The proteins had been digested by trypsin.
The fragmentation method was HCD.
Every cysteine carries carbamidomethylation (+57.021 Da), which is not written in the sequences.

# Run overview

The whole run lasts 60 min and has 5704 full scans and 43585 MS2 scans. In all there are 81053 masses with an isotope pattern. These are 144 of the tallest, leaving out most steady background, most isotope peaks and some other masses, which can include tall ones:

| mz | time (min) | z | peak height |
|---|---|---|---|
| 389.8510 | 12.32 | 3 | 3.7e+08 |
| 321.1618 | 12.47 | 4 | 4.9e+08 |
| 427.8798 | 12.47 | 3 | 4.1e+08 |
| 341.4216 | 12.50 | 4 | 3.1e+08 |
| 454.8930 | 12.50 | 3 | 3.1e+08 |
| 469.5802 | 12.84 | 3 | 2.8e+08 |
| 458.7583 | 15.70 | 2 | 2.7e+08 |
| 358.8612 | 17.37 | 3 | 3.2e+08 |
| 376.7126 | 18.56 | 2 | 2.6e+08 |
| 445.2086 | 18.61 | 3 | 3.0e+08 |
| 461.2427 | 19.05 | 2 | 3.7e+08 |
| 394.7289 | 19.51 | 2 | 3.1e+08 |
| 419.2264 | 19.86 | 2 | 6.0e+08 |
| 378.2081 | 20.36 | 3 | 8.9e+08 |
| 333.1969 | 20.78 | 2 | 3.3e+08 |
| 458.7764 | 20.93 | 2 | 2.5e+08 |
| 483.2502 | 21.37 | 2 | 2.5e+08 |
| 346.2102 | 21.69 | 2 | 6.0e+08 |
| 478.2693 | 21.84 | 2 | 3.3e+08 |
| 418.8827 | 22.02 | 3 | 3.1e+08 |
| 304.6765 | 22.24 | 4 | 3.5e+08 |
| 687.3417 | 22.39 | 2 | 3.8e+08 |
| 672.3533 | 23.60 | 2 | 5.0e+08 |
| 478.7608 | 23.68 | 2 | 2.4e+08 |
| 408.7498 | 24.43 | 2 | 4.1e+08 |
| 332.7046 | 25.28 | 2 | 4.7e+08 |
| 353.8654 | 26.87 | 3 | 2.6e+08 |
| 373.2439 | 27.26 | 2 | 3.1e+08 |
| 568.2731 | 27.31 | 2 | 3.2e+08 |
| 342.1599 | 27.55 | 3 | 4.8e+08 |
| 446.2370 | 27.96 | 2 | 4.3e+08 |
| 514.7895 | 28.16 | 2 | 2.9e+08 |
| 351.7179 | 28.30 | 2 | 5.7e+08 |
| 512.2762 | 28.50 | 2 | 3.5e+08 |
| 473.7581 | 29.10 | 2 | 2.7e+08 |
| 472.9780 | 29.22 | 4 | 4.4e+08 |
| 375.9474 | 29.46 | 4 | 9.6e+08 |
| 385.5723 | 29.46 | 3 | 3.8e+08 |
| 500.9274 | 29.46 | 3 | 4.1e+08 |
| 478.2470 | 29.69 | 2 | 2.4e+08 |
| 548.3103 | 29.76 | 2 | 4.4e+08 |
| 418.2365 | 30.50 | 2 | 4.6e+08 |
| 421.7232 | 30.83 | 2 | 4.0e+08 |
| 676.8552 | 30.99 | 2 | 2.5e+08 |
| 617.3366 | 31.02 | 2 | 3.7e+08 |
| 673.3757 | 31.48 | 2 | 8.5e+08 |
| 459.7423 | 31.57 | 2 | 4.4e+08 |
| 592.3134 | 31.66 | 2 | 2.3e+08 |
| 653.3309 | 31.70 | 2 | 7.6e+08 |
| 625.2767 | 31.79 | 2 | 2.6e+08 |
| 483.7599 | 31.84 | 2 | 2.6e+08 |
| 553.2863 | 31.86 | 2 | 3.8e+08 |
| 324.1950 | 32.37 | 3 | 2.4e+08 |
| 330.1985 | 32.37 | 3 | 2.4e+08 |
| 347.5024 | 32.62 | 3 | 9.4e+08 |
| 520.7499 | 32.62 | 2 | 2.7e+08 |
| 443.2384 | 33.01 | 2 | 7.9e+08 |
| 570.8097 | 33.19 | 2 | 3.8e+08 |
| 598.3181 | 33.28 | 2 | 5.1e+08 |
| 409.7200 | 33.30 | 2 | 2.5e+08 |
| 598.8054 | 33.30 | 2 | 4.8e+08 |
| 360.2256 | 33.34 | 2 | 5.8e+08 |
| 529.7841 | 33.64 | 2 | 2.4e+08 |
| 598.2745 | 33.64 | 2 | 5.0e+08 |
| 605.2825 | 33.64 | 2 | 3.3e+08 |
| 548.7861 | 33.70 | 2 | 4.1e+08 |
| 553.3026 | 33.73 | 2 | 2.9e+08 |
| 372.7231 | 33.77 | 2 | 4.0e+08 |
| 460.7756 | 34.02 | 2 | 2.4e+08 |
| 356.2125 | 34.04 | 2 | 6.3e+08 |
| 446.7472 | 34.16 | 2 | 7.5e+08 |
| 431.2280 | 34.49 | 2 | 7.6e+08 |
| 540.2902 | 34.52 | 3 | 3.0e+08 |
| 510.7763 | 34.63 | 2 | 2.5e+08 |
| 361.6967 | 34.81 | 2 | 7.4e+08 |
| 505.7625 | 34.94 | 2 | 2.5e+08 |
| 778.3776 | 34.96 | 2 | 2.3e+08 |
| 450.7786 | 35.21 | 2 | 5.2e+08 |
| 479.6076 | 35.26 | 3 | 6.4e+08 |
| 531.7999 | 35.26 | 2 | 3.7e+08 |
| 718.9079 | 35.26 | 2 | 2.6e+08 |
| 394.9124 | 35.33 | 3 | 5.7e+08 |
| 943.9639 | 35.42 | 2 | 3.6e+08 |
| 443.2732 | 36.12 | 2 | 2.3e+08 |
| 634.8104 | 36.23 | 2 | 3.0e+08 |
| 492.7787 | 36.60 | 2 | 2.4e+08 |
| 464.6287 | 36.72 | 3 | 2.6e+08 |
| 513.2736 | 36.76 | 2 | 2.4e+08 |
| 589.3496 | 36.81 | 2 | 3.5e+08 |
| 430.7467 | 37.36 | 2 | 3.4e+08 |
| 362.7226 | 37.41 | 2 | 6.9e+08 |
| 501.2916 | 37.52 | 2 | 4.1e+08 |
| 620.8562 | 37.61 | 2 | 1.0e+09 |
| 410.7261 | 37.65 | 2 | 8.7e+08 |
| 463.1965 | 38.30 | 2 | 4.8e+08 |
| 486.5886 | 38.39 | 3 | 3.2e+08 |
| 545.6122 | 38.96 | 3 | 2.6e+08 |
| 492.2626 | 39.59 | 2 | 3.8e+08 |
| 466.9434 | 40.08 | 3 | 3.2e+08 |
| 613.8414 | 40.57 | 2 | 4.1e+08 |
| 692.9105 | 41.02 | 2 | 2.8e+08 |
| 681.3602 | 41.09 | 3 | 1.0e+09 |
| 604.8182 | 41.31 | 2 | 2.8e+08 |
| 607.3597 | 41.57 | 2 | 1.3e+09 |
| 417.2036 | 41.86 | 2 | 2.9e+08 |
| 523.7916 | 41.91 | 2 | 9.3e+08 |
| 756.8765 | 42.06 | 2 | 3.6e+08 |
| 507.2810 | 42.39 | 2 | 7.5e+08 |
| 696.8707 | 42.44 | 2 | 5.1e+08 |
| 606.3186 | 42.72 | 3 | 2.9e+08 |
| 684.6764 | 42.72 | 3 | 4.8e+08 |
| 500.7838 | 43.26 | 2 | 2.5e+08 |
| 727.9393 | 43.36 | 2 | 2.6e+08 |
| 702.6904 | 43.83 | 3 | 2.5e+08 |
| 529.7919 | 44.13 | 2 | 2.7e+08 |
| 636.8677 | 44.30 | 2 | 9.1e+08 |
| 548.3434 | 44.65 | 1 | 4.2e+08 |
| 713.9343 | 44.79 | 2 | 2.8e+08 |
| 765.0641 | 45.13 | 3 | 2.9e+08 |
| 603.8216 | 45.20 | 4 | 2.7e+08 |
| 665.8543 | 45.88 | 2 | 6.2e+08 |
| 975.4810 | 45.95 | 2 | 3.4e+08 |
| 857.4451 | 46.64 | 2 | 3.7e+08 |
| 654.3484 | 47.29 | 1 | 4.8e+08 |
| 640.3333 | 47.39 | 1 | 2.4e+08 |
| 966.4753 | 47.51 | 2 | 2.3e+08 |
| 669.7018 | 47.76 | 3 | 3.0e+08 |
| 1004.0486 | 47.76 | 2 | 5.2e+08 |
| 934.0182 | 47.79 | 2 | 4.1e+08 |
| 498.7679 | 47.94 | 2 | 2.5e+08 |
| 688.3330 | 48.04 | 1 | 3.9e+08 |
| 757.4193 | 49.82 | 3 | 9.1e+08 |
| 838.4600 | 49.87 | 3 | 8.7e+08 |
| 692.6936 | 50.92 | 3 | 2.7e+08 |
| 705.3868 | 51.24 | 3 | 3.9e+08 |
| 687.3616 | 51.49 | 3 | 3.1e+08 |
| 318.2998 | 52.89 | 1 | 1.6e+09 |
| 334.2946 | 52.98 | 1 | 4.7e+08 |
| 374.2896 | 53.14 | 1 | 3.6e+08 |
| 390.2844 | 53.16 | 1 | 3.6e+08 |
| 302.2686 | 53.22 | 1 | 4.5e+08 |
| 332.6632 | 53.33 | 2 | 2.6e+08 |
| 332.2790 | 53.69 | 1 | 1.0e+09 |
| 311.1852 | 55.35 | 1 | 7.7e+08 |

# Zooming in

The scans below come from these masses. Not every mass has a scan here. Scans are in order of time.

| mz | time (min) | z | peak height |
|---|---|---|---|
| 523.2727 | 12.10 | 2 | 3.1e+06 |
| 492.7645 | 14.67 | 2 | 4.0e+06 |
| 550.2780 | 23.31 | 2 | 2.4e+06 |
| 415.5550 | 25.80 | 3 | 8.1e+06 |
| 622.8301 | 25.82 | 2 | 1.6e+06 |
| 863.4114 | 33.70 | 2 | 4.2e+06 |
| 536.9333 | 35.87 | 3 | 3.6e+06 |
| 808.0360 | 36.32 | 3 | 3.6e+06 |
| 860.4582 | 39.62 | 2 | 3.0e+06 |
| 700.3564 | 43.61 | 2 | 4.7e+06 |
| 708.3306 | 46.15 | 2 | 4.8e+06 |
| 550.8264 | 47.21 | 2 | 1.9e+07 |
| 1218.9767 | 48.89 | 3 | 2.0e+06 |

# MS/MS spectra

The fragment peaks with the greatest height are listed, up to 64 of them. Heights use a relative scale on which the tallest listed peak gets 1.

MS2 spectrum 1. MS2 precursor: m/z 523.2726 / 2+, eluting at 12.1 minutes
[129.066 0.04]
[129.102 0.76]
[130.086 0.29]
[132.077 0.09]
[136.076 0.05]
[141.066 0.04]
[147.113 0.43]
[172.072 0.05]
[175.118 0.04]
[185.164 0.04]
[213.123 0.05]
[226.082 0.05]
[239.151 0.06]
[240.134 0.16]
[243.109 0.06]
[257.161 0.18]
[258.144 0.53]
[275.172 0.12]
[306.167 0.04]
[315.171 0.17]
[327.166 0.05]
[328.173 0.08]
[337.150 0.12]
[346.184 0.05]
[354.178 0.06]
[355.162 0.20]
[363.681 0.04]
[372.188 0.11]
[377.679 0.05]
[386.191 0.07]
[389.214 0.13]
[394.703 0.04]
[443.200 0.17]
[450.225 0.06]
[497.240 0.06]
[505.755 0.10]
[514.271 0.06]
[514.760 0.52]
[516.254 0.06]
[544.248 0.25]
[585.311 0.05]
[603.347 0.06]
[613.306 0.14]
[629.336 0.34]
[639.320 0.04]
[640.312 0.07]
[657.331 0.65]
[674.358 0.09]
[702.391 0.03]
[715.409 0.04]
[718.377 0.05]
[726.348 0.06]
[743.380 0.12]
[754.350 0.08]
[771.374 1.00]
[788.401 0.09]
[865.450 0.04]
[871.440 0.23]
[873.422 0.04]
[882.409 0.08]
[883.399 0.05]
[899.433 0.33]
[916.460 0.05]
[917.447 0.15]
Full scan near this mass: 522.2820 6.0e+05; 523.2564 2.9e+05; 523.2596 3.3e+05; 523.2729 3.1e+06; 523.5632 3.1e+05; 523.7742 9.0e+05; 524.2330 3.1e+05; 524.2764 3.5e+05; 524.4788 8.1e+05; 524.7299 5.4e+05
Interpretation: GNRDTLNQK
Conf.: 99%
Runners-up: none in contention
Annotation:
[129.066 0.04] ?
[129.102 0.76] y1-H2O
[130.086 0.29] y1-NH3
[132.077 0.09] ?
[136.076 0.05] ?
[141.066 0.04] ?
[147.113 0.43] y1
[172.072 0.05] b2
[175.118 0.04] ?
[185.164 0.04] ?
[213.123 0.05] ?
[226.082 0.05] ?
[239.151 0.06] ?
[240.134 0.16] ?
[243.109 0.06] internal NQ
[257.161 0.18] y2-H2O
[258.144 0.53] y2-NH3
[275.172 0.12] y2
[306.167 0.04] ?
[315.171 0.17] ?
[327.166 0.05] ?
[328.173 0.08] b3
[337.150 0.12] ?
[346.184 0.05] ?
[354.178 0.06] ?
[355.162 0.20] ?
[363.681 0.04] ?
[372.188 0.11] y3-NH3
[377.679 0.05] b7-NH3^2
[386.191 0.07] b7^2
[389.214 0.13] y3
[394.703 0.04] ?
[443.200 0.17] b4
[450.225 0.06] b8^2
[497.240 0.06] ?
[505.755 0.10] ?
[514.271 0.06] precursor-H2O^2
[514.760 0.52] precursor-NH3^2
[516.254 0.06] a5
[544.248 0.25] b5
[585.311 0.05] ?
[603.347 0.06] y5
[613.306 0.14] ?
[629.336 0.34] a6
[639.320 0.04] b6-H2O
[640.312 0.07] ?
[657.331 0.65] b6
[674.358 0.09] ?
[702.391 0.03] ?
[715.409 0.04] ?
[718.377 0.05] y6
[726.348 0.06] ?
[743.380 0.12] a7
[754.350 0.08] b7-NH3
[771.374 1.00] b7
[788.401 0.09] ?
[865.450 0.04] ?
[871.440 0.23] a8
[873.422 0.04] ?
[882.409 0.08] b8-NH3
[883.399 0.05] ?
[899.433 0.33] b8
[916.460 0.05] ?
[917.447 0.15] ?

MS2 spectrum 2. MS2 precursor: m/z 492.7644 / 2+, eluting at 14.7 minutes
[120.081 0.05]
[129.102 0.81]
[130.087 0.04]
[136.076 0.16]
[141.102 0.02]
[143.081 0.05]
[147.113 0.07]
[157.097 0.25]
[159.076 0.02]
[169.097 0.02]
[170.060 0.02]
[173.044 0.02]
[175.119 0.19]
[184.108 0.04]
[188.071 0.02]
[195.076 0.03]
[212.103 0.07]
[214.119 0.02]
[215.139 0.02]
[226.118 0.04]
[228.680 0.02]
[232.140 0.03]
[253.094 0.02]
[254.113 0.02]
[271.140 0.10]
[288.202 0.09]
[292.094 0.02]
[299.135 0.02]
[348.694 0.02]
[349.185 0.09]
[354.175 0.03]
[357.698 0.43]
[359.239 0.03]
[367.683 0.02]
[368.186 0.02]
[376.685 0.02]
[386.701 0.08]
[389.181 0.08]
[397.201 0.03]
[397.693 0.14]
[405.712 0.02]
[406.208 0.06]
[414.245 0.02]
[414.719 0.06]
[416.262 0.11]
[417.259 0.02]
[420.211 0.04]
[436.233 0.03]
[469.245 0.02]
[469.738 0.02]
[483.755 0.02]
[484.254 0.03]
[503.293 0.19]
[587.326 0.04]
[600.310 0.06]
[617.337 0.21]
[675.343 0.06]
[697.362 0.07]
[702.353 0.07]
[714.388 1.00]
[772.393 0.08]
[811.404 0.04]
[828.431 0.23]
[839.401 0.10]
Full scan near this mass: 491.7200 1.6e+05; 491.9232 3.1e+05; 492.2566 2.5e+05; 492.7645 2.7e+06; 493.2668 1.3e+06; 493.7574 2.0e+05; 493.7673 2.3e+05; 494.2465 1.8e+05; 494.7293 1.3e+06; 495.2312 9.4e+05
Interpretation: GVNPNSGAIR
Conf.: 99%
Runners-up: none in contention
Annotation:
[120.081 0.05] ?
[129.102 0.81] a2
[130.087 0.04] ?
[136.076 0.16] ?
[141.102 0.02] ?
[143.081 0.05] ?
[147.113 0.07] ?
[157.097 0.25] b2
[159.076 0.02] ?
[169.097 0.02] ?
[170.060 0.02] ?
[173.044 0.02] ?
[175.119 0.19] y1
[184.108 0.04] internal NP-CO
[188.071 0.02] ?
[195.076 0.03] ?
[212.103 0.07] internal NP
[214.119 0.02] internal VN
[215.139 0.02] ?
[226.118 0.04] ?
[228.680 0.02] ?
[232.140 0.03] ?
[253.094 0.02] ?
[254.113 0.02] b3-NH3
[271.140 0.10] b3
[288.202 0.09] y2
[292.094 0.02] ?
[299.135 0.02] internal PNS
[348.694 0.02] y7-H2O^2
[349.185 0.09] y7-NH3^2
[354.175 0.03] ?
[357.698 0.43] y7^2
[359.239 0.03] y3
[367.683 0.02] ?
[368.186 0.02] ?
[376.685 0.02] ?
[386.701 0.08] ?
[389.181 0.08] ?
[397.201 0.03] ?
[397.693 0.14] ?
[405.712 0.02] y8-H2O^2
[406.208 0.06] y8-NH3^2
[414.245 0.02] ?
[414.719 0.06] y8^2
[416.262 0.11] y4
[417.259 0.02] ?
[420.211 0.04] ?
[436.233 0.03] ?
[469.245 0.02] ?
[469.738 0.02] ?
[483.755 0.02] precursor-H2O^2
[484.254 0.03] precursor-NH3^2
[503.293 0.19] y5
[587.326 0.04] ?
[600.310 0.06] y6-NH3
[617.337 0.21] y6
[675.343 0.06] ?
[697.362 0.07] y7-NH3
[702.353 0.07] ?
[714.388 1.00] y7
[772.393 0.08] ?
[811.404 0.04] y8-NH3
[828.431 0.23] y8
[839.401 0.10] ?

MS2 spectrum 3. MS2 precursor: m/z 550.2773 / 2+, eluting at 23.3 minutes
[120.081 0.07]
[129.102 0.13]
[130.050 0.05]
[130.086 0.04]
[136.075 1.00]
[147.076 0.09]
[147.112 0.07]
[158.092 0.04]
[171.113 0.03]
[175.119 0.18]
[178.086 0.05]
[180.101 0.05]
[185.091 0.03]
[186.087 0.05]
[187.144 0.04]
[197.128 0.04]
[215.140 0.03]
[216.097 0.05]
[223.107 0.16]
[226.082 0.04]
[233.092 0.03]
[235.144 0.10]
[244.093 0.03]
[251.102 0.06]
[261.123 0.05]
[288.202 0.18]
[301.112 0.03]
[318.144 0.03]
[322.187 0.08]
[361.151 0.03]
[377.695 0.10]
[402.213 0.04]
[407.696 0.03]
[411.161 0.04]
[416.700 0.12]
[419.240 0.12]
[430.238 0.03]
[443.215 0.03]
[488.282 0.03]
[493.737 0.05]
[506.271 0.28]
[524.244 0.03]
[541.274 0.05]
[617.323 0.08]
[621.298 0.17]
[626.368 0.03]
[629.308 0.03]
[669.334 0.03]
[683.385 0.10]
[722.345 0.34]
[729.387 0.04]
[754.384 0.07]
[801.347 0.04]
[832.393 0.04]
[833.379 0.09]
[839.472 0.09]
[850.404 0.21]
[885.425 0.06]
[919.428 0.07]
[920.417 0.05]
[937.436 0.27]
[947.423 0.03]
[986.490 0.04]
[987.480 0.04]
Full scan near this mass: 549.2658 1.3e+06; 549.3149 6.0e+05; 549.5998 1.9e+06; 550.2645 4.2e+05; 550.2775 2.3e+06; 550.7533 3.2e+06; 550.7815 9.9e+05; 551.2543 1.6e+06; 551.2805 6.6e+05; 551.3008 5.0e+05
Interpretation: QNQGIQIGNQ
Conf.: 90%
Runners-up: none in contention
Annotation:
[120.081 0.07] ?
[129.102 0.13] ?
[130.050 0.05] y1-NH3
[130.086 0.04] ?
[136.075 1.00] ?
[147.076 0.09] y1
[147.112 0.07] ?
[158.092 0.04] ?
[171.113 0.03] ?
[175.119 0.18] ?
[178.086 0.05] ?
[180.101 0.05] ?
[185.091 0.03] ?
[186.087 0.05] ?
[187.144 0.04] ?
[197.128 0.04] ?
[215.140 0.03] ?
[216.097 0.05] ?
[223.107 0.16] ?
[226.082 0.04] b2-NH3
[233.092 0.03] ?
[235.144 0.10] ?
[244.093 0.03] y2-NH3
[251.102 0.06] ?
[261.123 0.05] y2
[288.202 0.18] ?
[301.112 0.03] y3-NH3
[318.144 0.03] y3
[322.187 0.08] ?
[361.151 0.03] ?
[377.695 0.10] ?
[402.213 0.04] ?
[407.696 0.03] ?
[411.161 0.04] b4-NH3
[416.700 0.12] ?
[419.240 0.12] ?
[430.238 0.03] ?
[443.215 0.03] ?
[488.282 0.03] ?
[493.737 0.05] ?
[506.271 0.28] ?
[524.244 0.03] b5-NH3
[541.274 0.05] b5
[617.323 0.08] ?
[621.298 0.17] ?
[626.368 0.03] ?
[629.308 0.03] ?
[669.334 0.03] b6
[683.385 0.10] ?
[722.345 0.34] ?
[729.387 0.04] y7
[754.384 0.07] ?
[801.347 0.04] ?
[832.393 0.04] ?
[833.379 0.09] ?
[839.472 0.09] ?
[850.404 0.21] ?
[885.425 0.06] ?
[919.428 0.07] ?
[920.417 0.05] ?
[937.436 0.27] ?
[947.423 0.03] ?
[986.490 0.04] ?
[987.480 0.04] ?

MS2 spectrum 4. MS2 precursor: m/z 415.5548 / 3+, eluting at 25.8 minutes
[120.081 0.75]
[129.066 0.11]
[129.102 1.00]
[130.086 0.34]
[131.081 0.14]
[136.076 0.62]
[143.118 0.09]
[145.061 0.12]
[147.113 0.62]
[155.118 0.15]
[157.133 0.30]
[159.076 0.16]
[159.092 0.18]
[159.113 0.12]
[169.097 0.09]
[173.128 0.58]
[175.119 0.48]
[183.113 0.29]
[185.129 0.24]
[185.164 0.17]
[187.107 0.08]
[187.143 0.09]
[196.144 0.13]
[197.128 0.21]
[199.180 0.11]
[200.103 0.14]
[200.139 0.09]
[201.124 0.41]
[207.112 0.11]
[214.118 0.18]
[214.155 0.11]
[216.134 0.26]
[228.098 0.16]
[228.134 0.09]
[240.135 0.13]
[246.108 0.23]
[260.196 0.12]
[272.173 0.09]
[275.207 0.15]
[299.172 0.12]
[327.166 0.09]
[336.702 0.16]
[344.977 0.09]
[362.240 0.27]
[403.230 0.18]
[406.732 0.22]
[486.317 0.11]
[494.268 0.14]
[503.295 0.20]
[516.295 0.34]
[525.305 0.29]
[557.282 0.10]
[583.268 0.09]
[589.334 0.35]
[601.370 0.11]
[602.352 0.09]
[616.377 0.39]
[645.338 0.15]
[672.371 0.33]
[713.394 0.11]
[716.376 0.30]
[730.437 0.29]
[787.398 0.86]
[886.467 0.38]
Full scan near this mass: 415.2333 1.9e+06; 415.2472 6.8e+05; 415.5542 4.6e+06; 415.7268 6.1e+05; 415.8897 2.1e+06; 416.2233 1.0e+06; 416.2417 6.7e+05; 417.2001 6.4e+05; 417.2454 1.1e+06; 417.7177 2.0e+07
Interpretation: LSGTVDFYSKK
Conf.: 99%
Runners-up: none in contention
Annotation:
[120.081 0.75] imm F
[129.066 0.11] ?
[129.102 1.00] y1-H2O
[130.086 0.34] y1-NH3
[131.081 0.14] internal GT-CO
[136.076 0.62] imm Y
[143.118 0.09] ?
[145.061 0.12] internal SG
[147.113 0.62] y1
[155.118 0.15] ?
[157.133 0.30] ?
[159.076 0.16] internal GT
[159.092 0.18] ?
[159.113 0.12] ?
[169.097 0.09] ?
[173.128 0.58] a2
[175.119 0.48] ?
[183.113 0.29] b2-H2O
[185.129 0.24] ?
[185.164 0.17] ?
[187.107 0.08] ?
[187.143 0.09] ?
[196.144 0.13] ?
[197.128 0.21] ?
[199.180 0.11] ?
[200.103 0.14] ?
[200.139 0.09] ?
[201.124 0.41] b2
[207.112 0.11] ?
[214.118 0.18] ?
[214.155 0.11] ?
[216.134 0.26] internal SK
[228.098 0.16] internal SGT-H2O
[228.134 0.09] ?
[240.135 0.13] b3-H2O
[246.108 0.23] internal SGT
[260.196 0.12] ?
[272.173 0.09] ?
[275.207 0.15] y2
[299.172 0.12] ?
[327.166 0.09] ?
[336.702 0.16] ?
[344.977 0.09] ?
[362.240 0.27] y3
[403.230 0.18] ?
[406.732 0.22] ?
[486.317 0.11] ?
[494.268 0.14] ?
[503.295 0.20] ?
[516.295 0.34] ?
[525.305 0.29] y4
[557.282 0.10] y10-H2O^2
[583.268 0.09] ?
[589.334 0.35] ?
[601.370 0.11] ?
[602.352 0.09] ?
[616.377 0.39] ?
[645.338 0.15] ?
[672.371 0.33] y5
[713.394 0.11] ?
[716.376 0.30] ?
[730.437 0.29] ?
[787.398 0.86] y6
[886.467 0.38] y7

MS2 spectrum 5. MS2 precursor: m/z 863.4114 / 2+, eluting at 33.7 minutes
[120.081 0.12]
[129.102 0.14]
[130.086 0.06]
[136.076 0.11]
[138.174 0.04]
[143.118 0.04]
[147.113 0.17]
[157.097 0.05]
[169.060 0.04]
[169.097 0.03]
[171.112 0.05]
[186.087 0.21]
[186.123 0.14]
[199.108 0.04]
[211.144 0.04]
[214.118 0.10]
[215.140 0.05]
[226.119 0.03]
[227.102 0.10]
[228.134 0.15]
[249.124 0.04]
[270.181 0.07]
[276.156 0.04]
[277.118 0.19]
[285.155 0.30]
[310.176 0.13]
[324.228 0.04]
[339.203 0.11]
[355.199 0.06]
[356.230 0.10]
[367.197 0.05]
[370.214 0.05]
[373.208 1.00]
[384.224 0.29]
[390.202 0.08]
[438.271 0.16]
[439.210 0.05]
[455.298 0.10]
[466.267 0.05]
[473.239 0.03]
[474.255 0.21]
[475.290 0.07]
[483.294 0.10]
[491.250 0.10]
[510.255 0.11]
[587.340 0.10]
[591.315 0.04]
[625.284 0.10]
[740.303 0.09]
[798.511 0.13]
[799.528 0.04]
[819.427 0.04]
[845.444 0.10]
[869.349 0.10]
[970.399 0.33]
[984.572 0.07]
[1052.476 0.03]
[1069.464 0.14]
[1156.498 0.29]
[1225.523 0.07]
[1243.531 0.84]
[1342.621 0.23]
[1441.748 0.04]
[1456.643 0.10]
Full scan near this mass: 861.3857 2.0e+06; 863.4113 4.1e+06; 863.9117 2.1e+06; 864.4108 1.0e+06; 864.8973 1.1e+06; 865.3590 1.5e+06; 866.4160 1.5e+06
Interpretation: VGLNVSSVTEDDAEYK
Conf.: 99%
Runners-up: none in contention
Annotation:
[120.081 0.12] ?
[129.102 0.14] a2
[130.086 0.06] y1-NH3
[136.076 0.11] imm Y
[138.174 0.04] ?
[143.118 0.04] internal GL-CO
[147.113 0.17] y1
[157.097 0.05] b2
[169.060 0.04] ?
[169.097 0.03] ?
[171.112 0.05] internal GL
[186.087 0.21] ?
[186.123 0.14] internal NV-CO
[199.108 0.04] ?
[211.144 0.04] ?
[214.118 0.10] internal NV
[215.140 0.05] ?
[226.119 0.03] ?
[227.102 0.10] ?
[228.134 0.15] internal LN
[249.124 0.04] ?
[270.181 0.07] b3
[276.156 0.04] ?
[277.118 0.19] ?
[285.155 0.30] internal GLN
[310.176 0.13] y2
[324.228 0.04] ?
[339.203 0.11] ?
[355.199 0.06] ?
[356.230 0.10] a4
[367.197 0.05] b4-NH3
[370.214 0.05] ?
[373.208 1.00] internal VSSV
[384.224 0.29] b4
[390.202 0.08] ?
[438.271 0.16] ?
[439.210 0.05] ?
[455.298 0.10] a5
[466.267 0.05] b5-NH3
[473.239 0.03] ?
[474.255 0.21] ?
[475.290 0.07] ?
[483.294 0.10] b5
[491.250 0.10] ?
[510.255 0.11] y4
[587.340 0.10] ?
[591.315 0.04] ?
[625.284 0.10] y5
[740.303 0.09] y6
[798.511 0.13] ?
[799.528 0.04] ?
[819.427 0.04] ?
[845.444 0.10] ?
[869.349 0.10] y7
[970.399 0.33] y8
[984.572 0.07] ?
[1052.476 0.03] ?
[1069.464 0.14] y9
[1156.498 0.29] y10
[1225.523 0.07] y11-H2O
[1243.531 0.84] y11
[1342.621 0.23] ?
[1441.748 0.04] ?
[1456.643 0.10] y13

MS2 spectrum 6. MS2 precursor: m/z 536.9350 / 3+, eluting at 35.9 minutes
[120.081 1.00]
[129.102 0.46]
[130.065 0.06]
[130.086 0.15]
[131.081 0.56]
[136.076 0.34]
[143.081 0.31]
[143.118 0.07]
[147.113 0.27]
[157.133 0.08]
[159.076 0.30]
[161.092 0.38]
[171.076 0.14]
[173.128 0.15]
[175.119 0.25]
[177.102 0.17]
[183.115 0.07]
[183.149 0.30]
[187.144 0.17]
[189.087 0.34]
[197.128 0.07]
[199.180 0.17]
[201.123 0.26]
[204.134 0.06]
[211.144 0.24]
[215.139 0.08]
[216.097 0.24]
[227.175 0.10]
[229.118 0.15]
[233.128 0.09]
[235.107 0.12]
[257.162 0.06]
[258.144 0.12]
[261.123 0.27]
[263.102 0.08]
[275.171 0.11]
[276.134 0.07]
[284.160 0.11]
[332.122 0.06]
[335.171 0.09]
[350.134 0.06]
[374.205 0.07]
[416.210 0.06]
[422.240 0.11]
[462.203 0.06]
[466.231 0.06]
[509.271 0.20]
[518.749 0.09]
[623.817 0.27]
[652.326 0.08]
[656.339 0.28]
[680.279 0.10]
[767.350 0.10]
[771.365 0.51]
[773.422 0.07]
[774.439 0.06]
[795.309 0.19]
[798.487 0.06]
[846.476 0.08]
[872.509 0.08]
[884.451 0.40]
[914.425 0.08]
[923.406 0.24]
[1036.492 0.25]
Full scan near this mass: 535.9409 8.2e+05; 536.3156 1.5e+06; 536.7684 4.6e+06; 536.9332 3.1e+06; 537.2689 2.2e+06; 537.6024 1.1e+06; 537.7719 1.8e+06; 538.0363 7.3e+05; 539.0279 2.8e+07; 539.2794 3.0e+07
Interpretation: SAGFPIIKDCMVDR
Conf.: 99%
Runners-up: none in contention
Annotation:
[120.081 1.00] imm F
[129.102 0.46] ?
[130.065 0.06] ?
[130.086 0.15] ?
[131.081 0.56] a2
[136.076 0.34] ?
[143.081 0.31] ?
[143.118 0.07] ?
[147.113 0.27] ?
[157.133 0.08] ?
[159.076 0.30] b2
[161.092 0.38] ?
[171.076 0.14] ?
[173.128 0.15] ?
[175.119 0.25] y1
[177.102 0.17] ?
[183.115 0.07] ?
[183.149 0.30] ?
[187.144 0.17] ?
[189.087 0.34] ?
[197.128 0.07] ?
[199.180 0.17] ?
[201.123 0.26] ?
[204.134 0.06] ?
[211.144 0.24] ?
[215.139 0.08] ?
[216.097 0.24] b3
[227.175 0.10] ?
[229.118 0.15] ?
[233.128 0.09] ?
[235.107 0.12] ?
[257.162 0.06] ?
[258.144 0.12] ?
[261.123 0.27] ?
[263.102 0.08] ?
[275.171 0.11] ?
[276.134 0.07] internal AGF
[284.160 0.11] ?
[332.122 0.06] ?
[335.171 0.09] ?
[350.134 0.06] ?
[374.205 0.07] ?
[416.210 0.06] ?
[422.240 0.11] ?
[462.203 0.06] y7^2
[466.231 0.06] ?
[509.271 0.20] ?
[518.749 0.09] y8^2
[623.817 0.27] y10^2
[652.326 0.08] ?
[656.339 0.28] ?
[680.279 0.10] y5
[767.350 0.10] ?
[771.365 0.51] ?
[773.422 0.07] ?
[774.439 0.06] ?
[795.309 0.19] y6
[798.487 0.06] ?
[846.476 0.08] ?
[872.509 0.08] ?
[884.451 0.40] ?
[914.425 0.08] ?
[923.406 0.24] y7
[1036.492 0.25] y8

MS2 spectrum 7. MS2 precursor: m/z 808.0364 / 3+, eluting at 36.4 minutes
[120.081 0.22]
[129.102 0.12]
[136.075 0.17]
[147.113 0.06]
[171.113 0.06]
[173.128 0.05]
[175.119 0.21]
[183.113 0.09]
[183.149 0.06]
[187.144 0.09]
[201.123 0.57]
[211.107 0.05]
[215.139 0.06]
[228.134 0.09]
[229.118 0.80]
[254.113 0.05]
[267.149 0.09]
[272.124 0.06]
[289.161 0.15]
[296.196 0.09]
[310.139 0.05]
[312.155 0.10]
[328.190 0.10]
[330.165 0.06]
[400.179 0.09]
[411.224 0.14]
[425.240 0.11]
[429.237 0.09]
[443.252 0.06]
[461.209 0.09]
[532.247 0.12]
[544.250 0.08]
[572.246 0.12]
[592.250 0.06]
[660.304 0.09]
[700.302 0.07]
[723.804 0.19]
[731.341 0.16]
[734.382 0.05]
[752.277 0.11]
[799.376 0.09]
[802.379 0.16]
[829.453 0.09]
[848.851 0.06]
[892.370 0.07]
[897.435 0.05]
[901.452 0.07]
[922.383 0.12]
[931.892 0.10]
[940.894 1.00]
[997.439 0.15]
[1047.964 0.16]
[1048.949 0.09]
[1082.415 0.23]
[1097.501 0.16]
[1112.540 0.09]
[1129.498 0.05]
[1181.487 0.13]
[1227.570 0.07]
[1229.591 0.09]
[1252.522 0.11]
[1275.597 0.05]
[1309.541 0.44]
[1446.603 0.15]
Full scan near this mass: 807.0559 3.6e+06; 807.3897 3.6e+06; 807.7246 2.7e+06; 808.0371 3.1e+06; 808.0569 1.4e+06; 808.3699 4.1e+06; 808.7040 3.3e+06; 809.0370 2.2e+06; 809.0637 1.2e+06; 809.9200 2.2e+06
Interpretation: VEVTLPSSYHGAVCGLCGNMDR
Conf.: 99%
Runners-up: none in contention
Annotation:
[120.081 0.22] ?
[129.102 0.12] ?
[136.075 0.17] imm Y
[147.113 0.06] ?
[171.113 0.06] internal AV
[173.128 0.05] ?
[175.119 0.21] y1
[183.113 0.09] ?
[183.149 0.06] ?
[187.144 0.09] internal TL-CO
[201.123 0.57] a2
[211.107 0.05] b2-H2O
[215.139 0.06] internal TL
[228.134 0.09] internal GAV
[229.118 0.80] b2
[254.113 0.05] internal PSS-H2O
[267.149 0.09] ?
[272.124 0.06] internal PSS
[289.161 0.15] ?
[296.196 0.09] ?
[310.139 0.05] ?
[312.155 0.10] internal EVT-H2O
[328.190 0.10] b3
[330.165 0.06] internal EVT
[400.179 0.09] ?
[411.224 0.14] b4-H2O
[425.240 0.11] ?
[429.237 0.09] b4
[443.252 0.06] internal EVTL
[461.209 0.09] ?
[532.247 0.12] ?
[544.250 0.08] ?
[572.246 0.12] internal PSSYH
[592.250 0.06] y5
[660.304 0.09] ?
[700.302 0.07] ?
[723.804 0.19] y13^2
[731.341 0.16] ?
[734.382 0.05] ?
[752.277 0.11] y6
[799.376 0.09] ?
[802.379 0.16] ?
[829.453 0.09] ?
[848.851 0.06] y15^2
[892.370 0.07] y16^2
[897.435 0.05] ?
[901.452 0.07] ?
[922.383 0.12] y8
[931.892 0.10] y17-H2O^2
[940.894 1.00] y17^2
[997.439 0.15] y18^2
[1047.964 0.16] y19^2
[1048.949 0.09] ?
[1082.415 0.23] y9
[1097.501 0.16] y20^2
[1112.540 0.09] ?
[1129.498 0.05] ?
[1181.487 0.13] y10
[1227.570 0.07] ?
[1229.591 0.09] ?
[1252.522 0.11] y11
[1275.597 0.05] ?
[1309.541 0.44] y12
[1446.603 0.15] y13
Apparently also in the isolation window: FFPSSQPIEGTPTEVAAQAGDNR [z=3] - 289.161 is y2; 461.209 is y4; 532.247 is y5; 660.304 is y6; 731.341 is y7; 802.379 is y8; 901.452 is y9

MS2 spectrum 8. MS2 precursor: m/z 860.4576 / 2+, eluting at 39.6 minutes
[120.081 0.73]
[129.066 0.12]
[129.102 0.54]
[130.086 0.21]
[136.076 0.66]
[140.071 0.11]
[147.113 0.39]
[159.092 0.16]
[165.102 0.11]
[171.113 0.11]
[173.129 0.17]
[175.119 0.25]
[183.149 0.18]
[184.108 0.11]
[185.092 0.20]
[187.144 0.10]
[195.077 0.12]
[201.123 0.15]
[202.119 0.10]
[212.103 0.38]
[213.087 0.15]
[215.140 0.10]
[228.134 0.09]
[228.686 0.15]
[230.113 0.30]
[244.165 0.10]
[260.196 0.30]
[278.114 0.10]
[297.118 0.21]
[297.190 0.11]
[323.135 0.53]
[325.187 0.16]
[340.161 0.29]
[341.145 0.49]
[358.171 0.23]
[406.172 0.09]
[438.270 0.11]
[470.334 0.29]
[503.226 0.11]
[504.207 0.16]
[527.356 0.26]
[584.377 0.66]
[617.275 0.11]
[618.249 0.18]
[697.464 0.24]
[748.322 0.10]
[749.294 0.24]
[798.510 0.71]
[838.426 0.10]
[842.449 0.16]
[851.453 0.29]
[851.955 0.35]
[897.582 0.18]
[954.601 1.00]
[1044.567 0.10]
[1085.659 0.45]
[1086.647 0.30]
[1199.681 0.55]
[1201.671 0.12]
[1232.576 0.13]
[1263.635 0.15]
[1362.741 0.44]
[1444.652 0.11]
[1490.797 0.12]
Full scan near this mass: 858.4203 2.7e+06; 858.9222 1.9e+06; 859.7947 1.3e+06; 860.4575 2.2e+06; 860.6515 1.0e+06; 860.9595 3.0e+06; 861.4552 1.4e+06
Interpretation: QTQYNMGVTLGGPIIK
Conf.: 99%
Runners-up: none in contention
Annotation:
[120.081 0.73] ?
[129.066 0.12] ?
[129.102 0.54] y1-H2O
[130.086 0.21] y1-NH3
[136.076 0.66] imm Y
[140.071 0.11] ?
[147.113 0.39] y1
[159.092 0.16] ?
[165.102 0.11] ?
[171.113 0.11] internal LG
[173.129 0.17] internal VT-CO
[175.119 0.25] ?
[183.149 0.18] ?
[184.108 0.11] ?
[185.092 0.20] ?
[187.144 0.10] internal TL-CO
[195.077 0.12] ?
[201.123 0.15] internal VT
[202.119 0.10] a2
[212.103 0.38] b2-H2O
[213.087 0.15] b2-NH3
[215.140 0.10] internal TL
[228.134 0.09] internal LGG
[228.686 0.15] ?
[230.113 0.30] b2
[244.165 0.10] ?
[260.196 0.30] y2
[278.114 0.10] internal YN
[297.118 0.21] ?
[297.190 0.11] ?
[323.135 0.53] ?
[325.187 0.16] internal LGGP
[340.161 0.29] b3-H2O
[341.145 0.49] b3-NH3
[358.171 0.23] b3
[406.172 0.09] internal QYN
[438.270 0.11] ?
[470.334 0.29] y4
[503.226 0.11] b4-H2O
[504.207 0.16] b4-NH3
[527.356 0.26] y5
[584.377 0.66] y6
[617.275 0.11] b5-H2O
[618.249 0.18] b5-NH3
[697.464 0.24] y7
[748.322 0.10] b6-H2O
[749.294 0.24] b6-NH3
[798.510 0.71] y8
[838.426 0.10] ?
[842.449 0.16] ?
[851.453 0.29] precursor-H2O^2
[851.955 0.35] precursor-NH3^2
[897.582 0.18] y9
[954.601 1.00] y10
[1044.567 0.10] ?
[1085.659 0.45] ?
[1086.647 0.30] ?
[1199.681 0.55] y12
[1201.671 0.12] ?
[1232.576 0.13] b12-H2O
[1263.635 0.15] ?
[1362.741 0.44] y13
[1444.652 0.11] ?
[1490.797 0.12] y14

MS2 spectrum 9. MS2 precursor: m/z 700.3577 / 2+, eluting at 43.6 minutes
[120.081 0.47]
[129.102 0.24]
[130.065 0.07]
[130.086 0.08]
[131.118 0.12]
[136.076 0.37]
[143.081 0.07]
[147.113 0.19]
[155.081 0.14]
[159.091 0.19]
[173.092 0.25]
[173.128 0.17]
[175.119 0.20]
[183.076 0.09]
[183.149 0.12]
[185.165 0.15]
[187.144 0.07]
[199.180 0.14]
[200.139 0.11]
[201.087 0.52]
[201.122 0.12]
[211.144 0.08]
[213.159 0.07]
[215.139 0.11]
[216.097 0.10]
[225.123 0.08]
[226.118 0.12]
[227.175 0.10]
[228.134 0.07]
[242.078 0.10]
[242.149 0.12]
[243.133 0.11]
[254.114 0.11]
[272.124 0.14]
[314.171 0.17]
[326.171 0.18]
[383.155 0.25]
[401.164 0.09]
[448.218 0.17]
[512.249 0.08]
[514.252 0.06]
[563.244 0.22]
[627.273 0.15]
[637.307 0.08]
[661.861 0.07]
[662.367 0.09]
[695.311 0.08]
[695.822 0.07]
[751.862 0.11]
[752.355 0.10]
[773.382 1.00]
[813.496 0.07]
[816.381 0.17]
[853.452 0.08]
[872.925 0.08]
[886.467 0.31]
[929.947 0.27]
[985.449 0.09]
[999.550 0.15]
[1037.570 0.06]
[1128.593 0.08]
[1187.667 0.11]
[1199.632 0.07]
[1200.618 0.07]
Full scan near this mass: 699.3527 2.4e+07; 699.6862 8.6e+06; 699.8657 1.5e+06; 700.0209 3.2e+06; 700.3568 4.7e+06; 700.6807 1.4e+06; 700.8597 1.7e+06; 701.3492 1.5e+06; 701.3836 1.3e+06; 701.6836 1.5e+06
Interpretation: EAAELLPIDWDK
Conf.: 99%
Runners-up: none in contention
Annotation:
[120.081 0.47] ?
[129.102 0.24] y1-H2O
[130.065 0.07] ?
[130.086 0.08] y1-NH3
[131.118 0.12] ?
[136.076 0.37] ?
[143.081 0.07] internal AA
[147.113 0.19] y1
[155.081 0.14] ?
[159.091 0.19] imm W
[173.092 0.25] a2
[173.128 0.17] ?
[175.119 0.20] ?
[183.076 0.09] b2-H2O
[183.149 0.12] internal LP-CO
[185.165 0.15] ?
[187.144 0.07] ?
[199.180 0.14] internal LL-CO
[200.139 0.11] ?
[201.087 0.52] b2
[201.122 0.12] ?
[211.144 0.08] internal LP
[213.159 0.07] ?
[215.139 0.11] internal EL-CO
[216.097 0.10] ?
[225.123 0.08] internal EL-H2O
[226.118 0.12] ?
[227.175 0.10] internal LL
[228.134 0.07] ?
[242.078 0.10] ?
[242.149 0.12] ?
[243.133 0.11] internal EL
[254.114 0.11] b3-H2O
[272.124 0.14] b3
[314.171 0.17] internal AEL
[326.171 0.18] internal PID
[383.155 0.25] b4-H2O
[401.164 0.09] b4
[448.218 0.17] y3
[512.249 0.08] internal PIDW
[514.252 0.06] b5
[563.244 0.22] y4
[627.273 0.15] internal PIDWD
[637.307 0.08] ?
[661.861 0.07] ?
[662.367 0.09] ?
[695.311 0.08] ?
[695.822 0.07] ?
[751.862 0.11] ?
[752.355 0.10] ?
[773.382 1.00] y6
[813.496 0.07] ?
[816.381 0.17] ?
[853.452 0.08] ?
[872.925 0.08] ?
[886.467 0.31] y7
[929.947 0.27] ?
[985.449 0.09] ?
[999.550 0.15] y8
[1037.570 0.06] ?
[1128.593 0.08] y9
[1187.667 0.11] ?
[1199.632 0.07] y10
[1200.618 0.07] ?

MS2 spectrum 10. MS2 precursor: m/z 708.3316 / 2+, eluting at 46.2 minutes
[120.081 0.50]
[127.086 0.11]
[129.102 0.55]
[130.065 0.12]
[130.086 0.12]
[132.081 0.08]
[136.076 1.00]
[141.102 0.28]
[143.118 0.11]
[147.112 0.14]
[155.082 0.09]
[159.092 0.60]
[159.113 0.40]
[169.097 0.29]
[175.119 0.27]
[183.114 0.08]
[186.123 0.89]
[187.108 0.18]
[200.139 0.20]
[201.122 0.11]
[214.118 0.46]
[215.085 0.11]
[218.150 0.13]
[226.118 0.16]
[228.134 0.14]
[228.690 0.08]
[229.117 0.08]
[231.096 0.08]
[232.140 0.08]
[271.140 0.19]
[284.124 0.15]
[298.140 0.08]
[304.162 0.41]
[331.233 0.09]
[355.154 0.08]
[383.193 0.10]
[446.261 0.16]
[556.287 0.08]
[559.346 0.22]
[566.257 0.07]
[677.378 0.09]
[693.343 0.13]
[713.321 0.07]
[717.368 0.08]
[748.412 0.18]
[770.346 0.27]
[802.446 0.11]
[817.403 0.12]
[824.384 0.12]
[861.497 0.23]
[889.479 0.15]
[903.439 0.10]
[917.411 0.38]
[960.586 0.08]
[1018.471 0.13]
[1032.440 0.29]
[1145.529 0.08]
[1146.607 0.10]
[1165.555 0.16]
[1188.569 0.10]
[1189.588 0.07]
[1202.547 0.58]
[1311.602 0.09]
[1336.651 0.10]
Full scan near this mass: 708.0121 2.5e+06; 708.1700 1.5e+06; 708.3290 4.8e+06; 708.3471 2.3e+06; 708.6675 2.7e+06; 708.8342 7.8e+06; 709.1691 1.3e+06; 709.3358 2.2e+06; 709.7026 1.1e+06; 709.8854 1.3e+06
Interpretation: NVGLDFGFFDER
Conf.: 99%
Runners-up: none in contention
Annotation:
[120.081 0.50] imm F
[127.086 0.11] ?
[129.102 0.55] ?
[130.065 0.12] ?
[130.086 0.12] ?
[132.081 0.08] ?
[136.076 1.00] ?
[141.102 0.28] ?
[143.118 0.11] ?
[147.112 0.14] ?
[155.082 0.09] ?
[159.092 0.60] ?
[159.113 0.40] ?
[169.097 0.29] ?
[175.119 0.27] y1
[183.114 0.08] ?
[186.123 0.89] a2
[187.108 0.18] ?
[200.139 0.20] ?
[201.122 0.11] ?
[214.118 0.46] b2
[215.085 0.11] ?
[218.150 0.13] ?
[226.118 0.16] ?
[228.134 0.14] ?
[228.690 0.08] ?
[229.117 0.08] ?
[231.096 0.08] ?
[232.140 0.08] ?
[271.140 0.19] b3
[284.124 0.15] ?
[298.140 0.08] ?
[304.162 0.41] y2
[331.233 0.09] ?
[355.154 0.08] ?
[383.193 0.10] ?
[446.261 0.16] ?
[556.287 0.08] ?
[559.346 0.22] ?
[566.257 0.07] y4
[677.378 0.09] ?
[693.343 0.13] ?
[713.321 0.07] y5
[717.368 0.08] ?
[748.412 0.18] ?
[770.346 0.27] y6
[802.446 0.11] ?
[817.403 0.12] ?
[824.384 0.12] ?
[861.497 0.23] ?
[889.479 0.15] ?
[903.439 0.10] ?
[917.411 0.38] y7
[960.586 0.08] ?
[1018.471 0.13] ?
[1032.440 0.29] y8
[1145.529 0.08] y9
[1146.607 0.10] ?
[1165.555 0.16] ?
[1188.569 0.10] ?
[1189.588 0.07] ?
[1202.547 0.58] y10
[1311.602 0.09] ?
[1336.651 0.10] ?

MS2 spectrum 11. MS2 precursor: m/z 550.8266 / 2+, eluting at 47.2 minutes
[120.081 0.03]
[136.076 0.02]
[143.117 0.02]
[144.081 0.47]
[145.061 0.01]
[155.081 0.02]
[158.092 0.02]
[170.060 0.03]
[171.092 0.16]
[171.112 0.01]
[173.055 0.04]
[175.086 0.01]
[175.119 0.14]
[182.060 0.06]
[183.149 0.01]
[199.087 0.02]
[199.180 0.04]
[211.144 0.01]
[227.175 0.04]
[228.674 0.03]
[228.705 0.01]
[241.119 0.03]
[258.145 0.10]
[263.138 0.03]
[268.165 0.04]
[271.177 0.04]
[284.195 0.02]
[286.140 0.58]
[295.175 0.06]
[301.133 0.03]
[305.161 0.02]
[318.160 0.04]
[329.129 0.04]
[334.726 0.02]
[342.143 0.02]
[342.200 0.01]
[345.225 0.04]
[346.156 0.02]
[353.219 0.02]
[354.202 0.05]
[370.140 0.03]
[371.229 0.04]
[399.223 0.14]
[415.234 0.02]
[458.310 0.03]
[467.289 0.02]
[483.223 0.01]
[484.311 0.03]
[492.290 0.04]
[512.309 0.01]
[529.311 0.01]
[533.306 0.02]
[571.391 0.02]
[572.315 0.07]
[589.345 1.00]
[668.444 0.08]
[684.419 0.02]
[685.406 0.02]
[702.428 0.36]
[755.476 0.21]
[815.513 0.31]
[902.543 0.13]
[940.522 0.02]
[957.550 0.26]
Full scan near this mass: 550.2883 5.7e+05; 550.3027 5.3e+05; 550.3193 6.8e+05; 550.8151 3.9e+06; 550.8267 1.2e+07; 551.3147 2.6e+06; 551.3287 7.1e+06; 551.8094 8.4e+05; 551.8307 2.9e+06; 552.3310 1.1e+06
Interpretation: DGLLLPGLFR
Conf.: 99%
Runners-up: none in contention
Annotation:
[120.081 0.03] imm F
[136.076 0.02] ?
[143.117 0.02] internal GL-CO
[144.081 0.47] ?
[145.061 0.01] a2
[155.081 0.02] internal PG
[158.092 0.02] y1-NH3
[170.060 0.03] ?
[171.092 0.16] ?
[171.112 0.01] internal GL
[173.055 0.04] b2
[175.086 0.01] ?
[175.119 0.14] y1
[182.060 0.06] ?
[183.149 0.01] internal LP-CO
[199.087 0.02] ?
[199.180 0.04] internal LL-CO
[211.144 0.01] internal LP
[227.175 0.04] internal LL
[228.674 0.03] ?
[228.705 0.01] ?
[241.119 0.03] ?
[258.145 0.10] a3
[263.138 0.03] ?
[268.165 0.04] internal LPG
[271.177 0.04] ?
[284.195 0.02] internal GLL
[286.140 0.58] b3
[295.175 0.06] y5^2
[301.133 0.03] ?
[305.161 0.02] y2-NH3
[318.160 0.04] ?
[329.129 0.04] ?
[334.726 0.02] ?
[342.143 0.02] ?
[342.200 0.01] ?
[345.225 0.04] ?
[346.156 0.02] ?
[353.219 0.02] ?
[354.202 0.05] ?
[370.140 0.03] ?
[371.229 0.04] a4
[399.223 0.14] b4
[415.234 0.02] internal PGLF
[458.310 0.03] ?
[467.289 0.02] ?
[483.223 0.01] ?
[484.311 0.03] a5
[492.290 0.04] y4
[512.309 0.01] b5
[529.311 0.01] ?
[533.306 0.02] ?
[571.391 0.02] ?
[572.315 0.07] y5-NH3
[589.345 1.00] y5
[668.444 0.08] ?
[684.419 0.02] ?
[685.406 0.02] y6-NH3
[702.428 0.36] y6
[755.476 0.21] ?
[815.513 0.31] y7
[902.543 0.13] ?
[940.522 0.02] ?
[957.550 0.26] ?

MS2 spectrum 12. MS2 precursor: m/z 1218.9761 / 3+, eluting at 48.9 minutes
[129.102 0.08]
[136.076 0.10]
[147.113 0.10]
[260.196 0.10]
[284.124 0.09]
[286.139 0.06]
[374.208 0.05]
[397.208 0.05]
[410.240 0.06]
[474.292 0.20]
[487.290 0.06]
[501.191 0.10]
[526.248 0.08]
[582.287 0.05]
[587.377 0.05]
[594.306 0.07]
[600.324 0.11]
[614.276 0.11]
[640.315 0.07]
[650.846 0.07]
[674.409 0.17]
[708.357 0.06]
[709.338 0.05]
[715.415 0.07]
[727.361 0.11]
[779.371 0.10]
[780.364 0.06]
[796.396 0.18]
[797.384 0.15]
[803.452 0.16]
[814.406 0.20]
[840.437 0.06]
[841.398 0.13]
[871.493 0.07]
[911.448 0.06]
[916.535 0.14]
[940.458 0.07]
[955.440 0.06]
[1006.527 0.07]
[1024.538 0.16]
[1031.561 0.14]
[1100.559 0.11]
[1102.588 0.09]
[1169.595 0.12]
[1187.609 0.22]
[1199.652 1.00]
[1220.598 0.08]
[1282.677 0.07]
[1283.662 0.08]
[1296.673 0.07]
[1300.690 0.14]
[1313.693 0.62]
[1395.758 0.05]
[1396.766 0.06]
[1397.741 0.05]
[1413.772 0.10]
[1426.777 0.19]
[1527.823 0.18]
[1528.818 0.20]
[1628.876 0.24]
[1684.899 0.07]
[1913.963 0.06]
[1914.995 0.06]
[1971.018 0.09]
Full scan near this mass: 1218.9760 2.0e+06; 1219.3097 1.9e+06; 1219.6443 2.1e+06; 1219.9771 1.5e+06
Interpretation: GLGTVGNSQPLYLIDGVGGDITTLNPADIESIDVLK
Conf.: 99%
Runners-up: none in contention
Annotation:
[129.102 0.08] y1-H2O
[136.076 0.10] imm Y
[147.113 0.10] y1
[260.196 0.10] y2
[284.124 0.09] internal PAD
[286.139 0.06] internal IDG
[374.208 0.05] internal PLY
[397.208 0.05] internal PADI
[410.240 0.06] b5-H2O
[474.292 0.20] y4
[487.290 0.06] internal PLYL
[501.191 0.10] ?
[526.248 0.08] internal PADIE
[582.287 0.05] b7-NH3
[587.377 0.05] y5
[594.306 0.07] ?
[600.324 0.11] y11^2
[614.276 0.11] ?
[640.315 0.07] ?
[650.846 0.07] ?
[674.409 0.17] y6
[708.357 0.06] ?
[709.338 0.05] ?
[715.415 0.07] ?
[727.361 0.11] ?
[779.371 0.10] ?
[780.364 0.06] ?
[796.396 0.18] b9-H2O
[797.384 0.15] b9-NH3
[803.452 0.16] y7
[814.406 0.20] b9
[840.437 0.06] ?
[841.398 0.13] ?
[871.493 0.07] ?
[911.448 0.06] ?
[916.535 0.14] y8
[940.458 0.07] ?
[955.440 0.06] ?
[1006.527 0.07] b11-H2O
[1024.538 0.16] b11
[1031.561 0.14] y9
[1100.559 0.11] ?
[1102.588 0.09] ?
[1169.595 0.12] b12-H2O
[1187.609 0.22] b12
[1199.652 1.00] y11
[1220.598 0.08] ?
[1282.677 0.07] b13-H2O
[1283.662 0.08] b13-NH3
[1296.673 0.07] y12-NH3
[1300.690 0.14] b13
[1313.693 0.62] y12
[1395.758 0.05] b14-H2O
[1396.766 0.06] b14-H2O iso1
[1397.741 0.05] ?
[1413.772 0.10] b14
[1426.777 0.19] y13
[1527.823 0.18] y14
[1528.818 0.20] y14 iso1
[1628.876 0.24] y15
[1684.899 0.07] b17
[1913.963 0.06] b20
[1914.995 0.06] ?
[1971.018 0.09] y19

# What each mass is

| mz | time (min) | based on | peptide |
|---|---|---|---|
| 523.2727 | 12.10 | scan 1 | GNRDTLNQK |
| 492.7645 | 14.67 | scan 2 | GVNPNSGAIR |
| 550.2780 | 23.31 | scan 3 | QNQGIQIGNQ |
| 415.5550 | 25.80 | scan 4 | LSGTVDFYSKK |
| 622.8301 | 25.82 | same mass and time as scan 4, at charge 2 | LSGTVDFYSKK |
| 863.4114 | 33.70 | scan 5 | VGLNVSSVTEDDAEYK |
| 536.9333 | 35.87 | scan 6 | SAGFPIIKDCMVDR |
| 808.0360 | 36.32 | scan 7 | VEVTLPSSYHGAVCGLCGNMDR |
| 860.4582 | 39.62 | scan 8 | QTQYNMGVTLGGPIIK |
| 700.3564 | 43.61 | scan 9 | EAAELLPIDWDK |
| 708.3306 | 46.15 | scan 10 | NVGLDFGFFDER |
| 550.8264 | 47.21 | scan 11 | DGLLLPGLFR |
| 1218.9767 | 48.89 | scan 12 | GLGTVGNSQPLYLIDGVGGDITTLNPADIESIDVLK |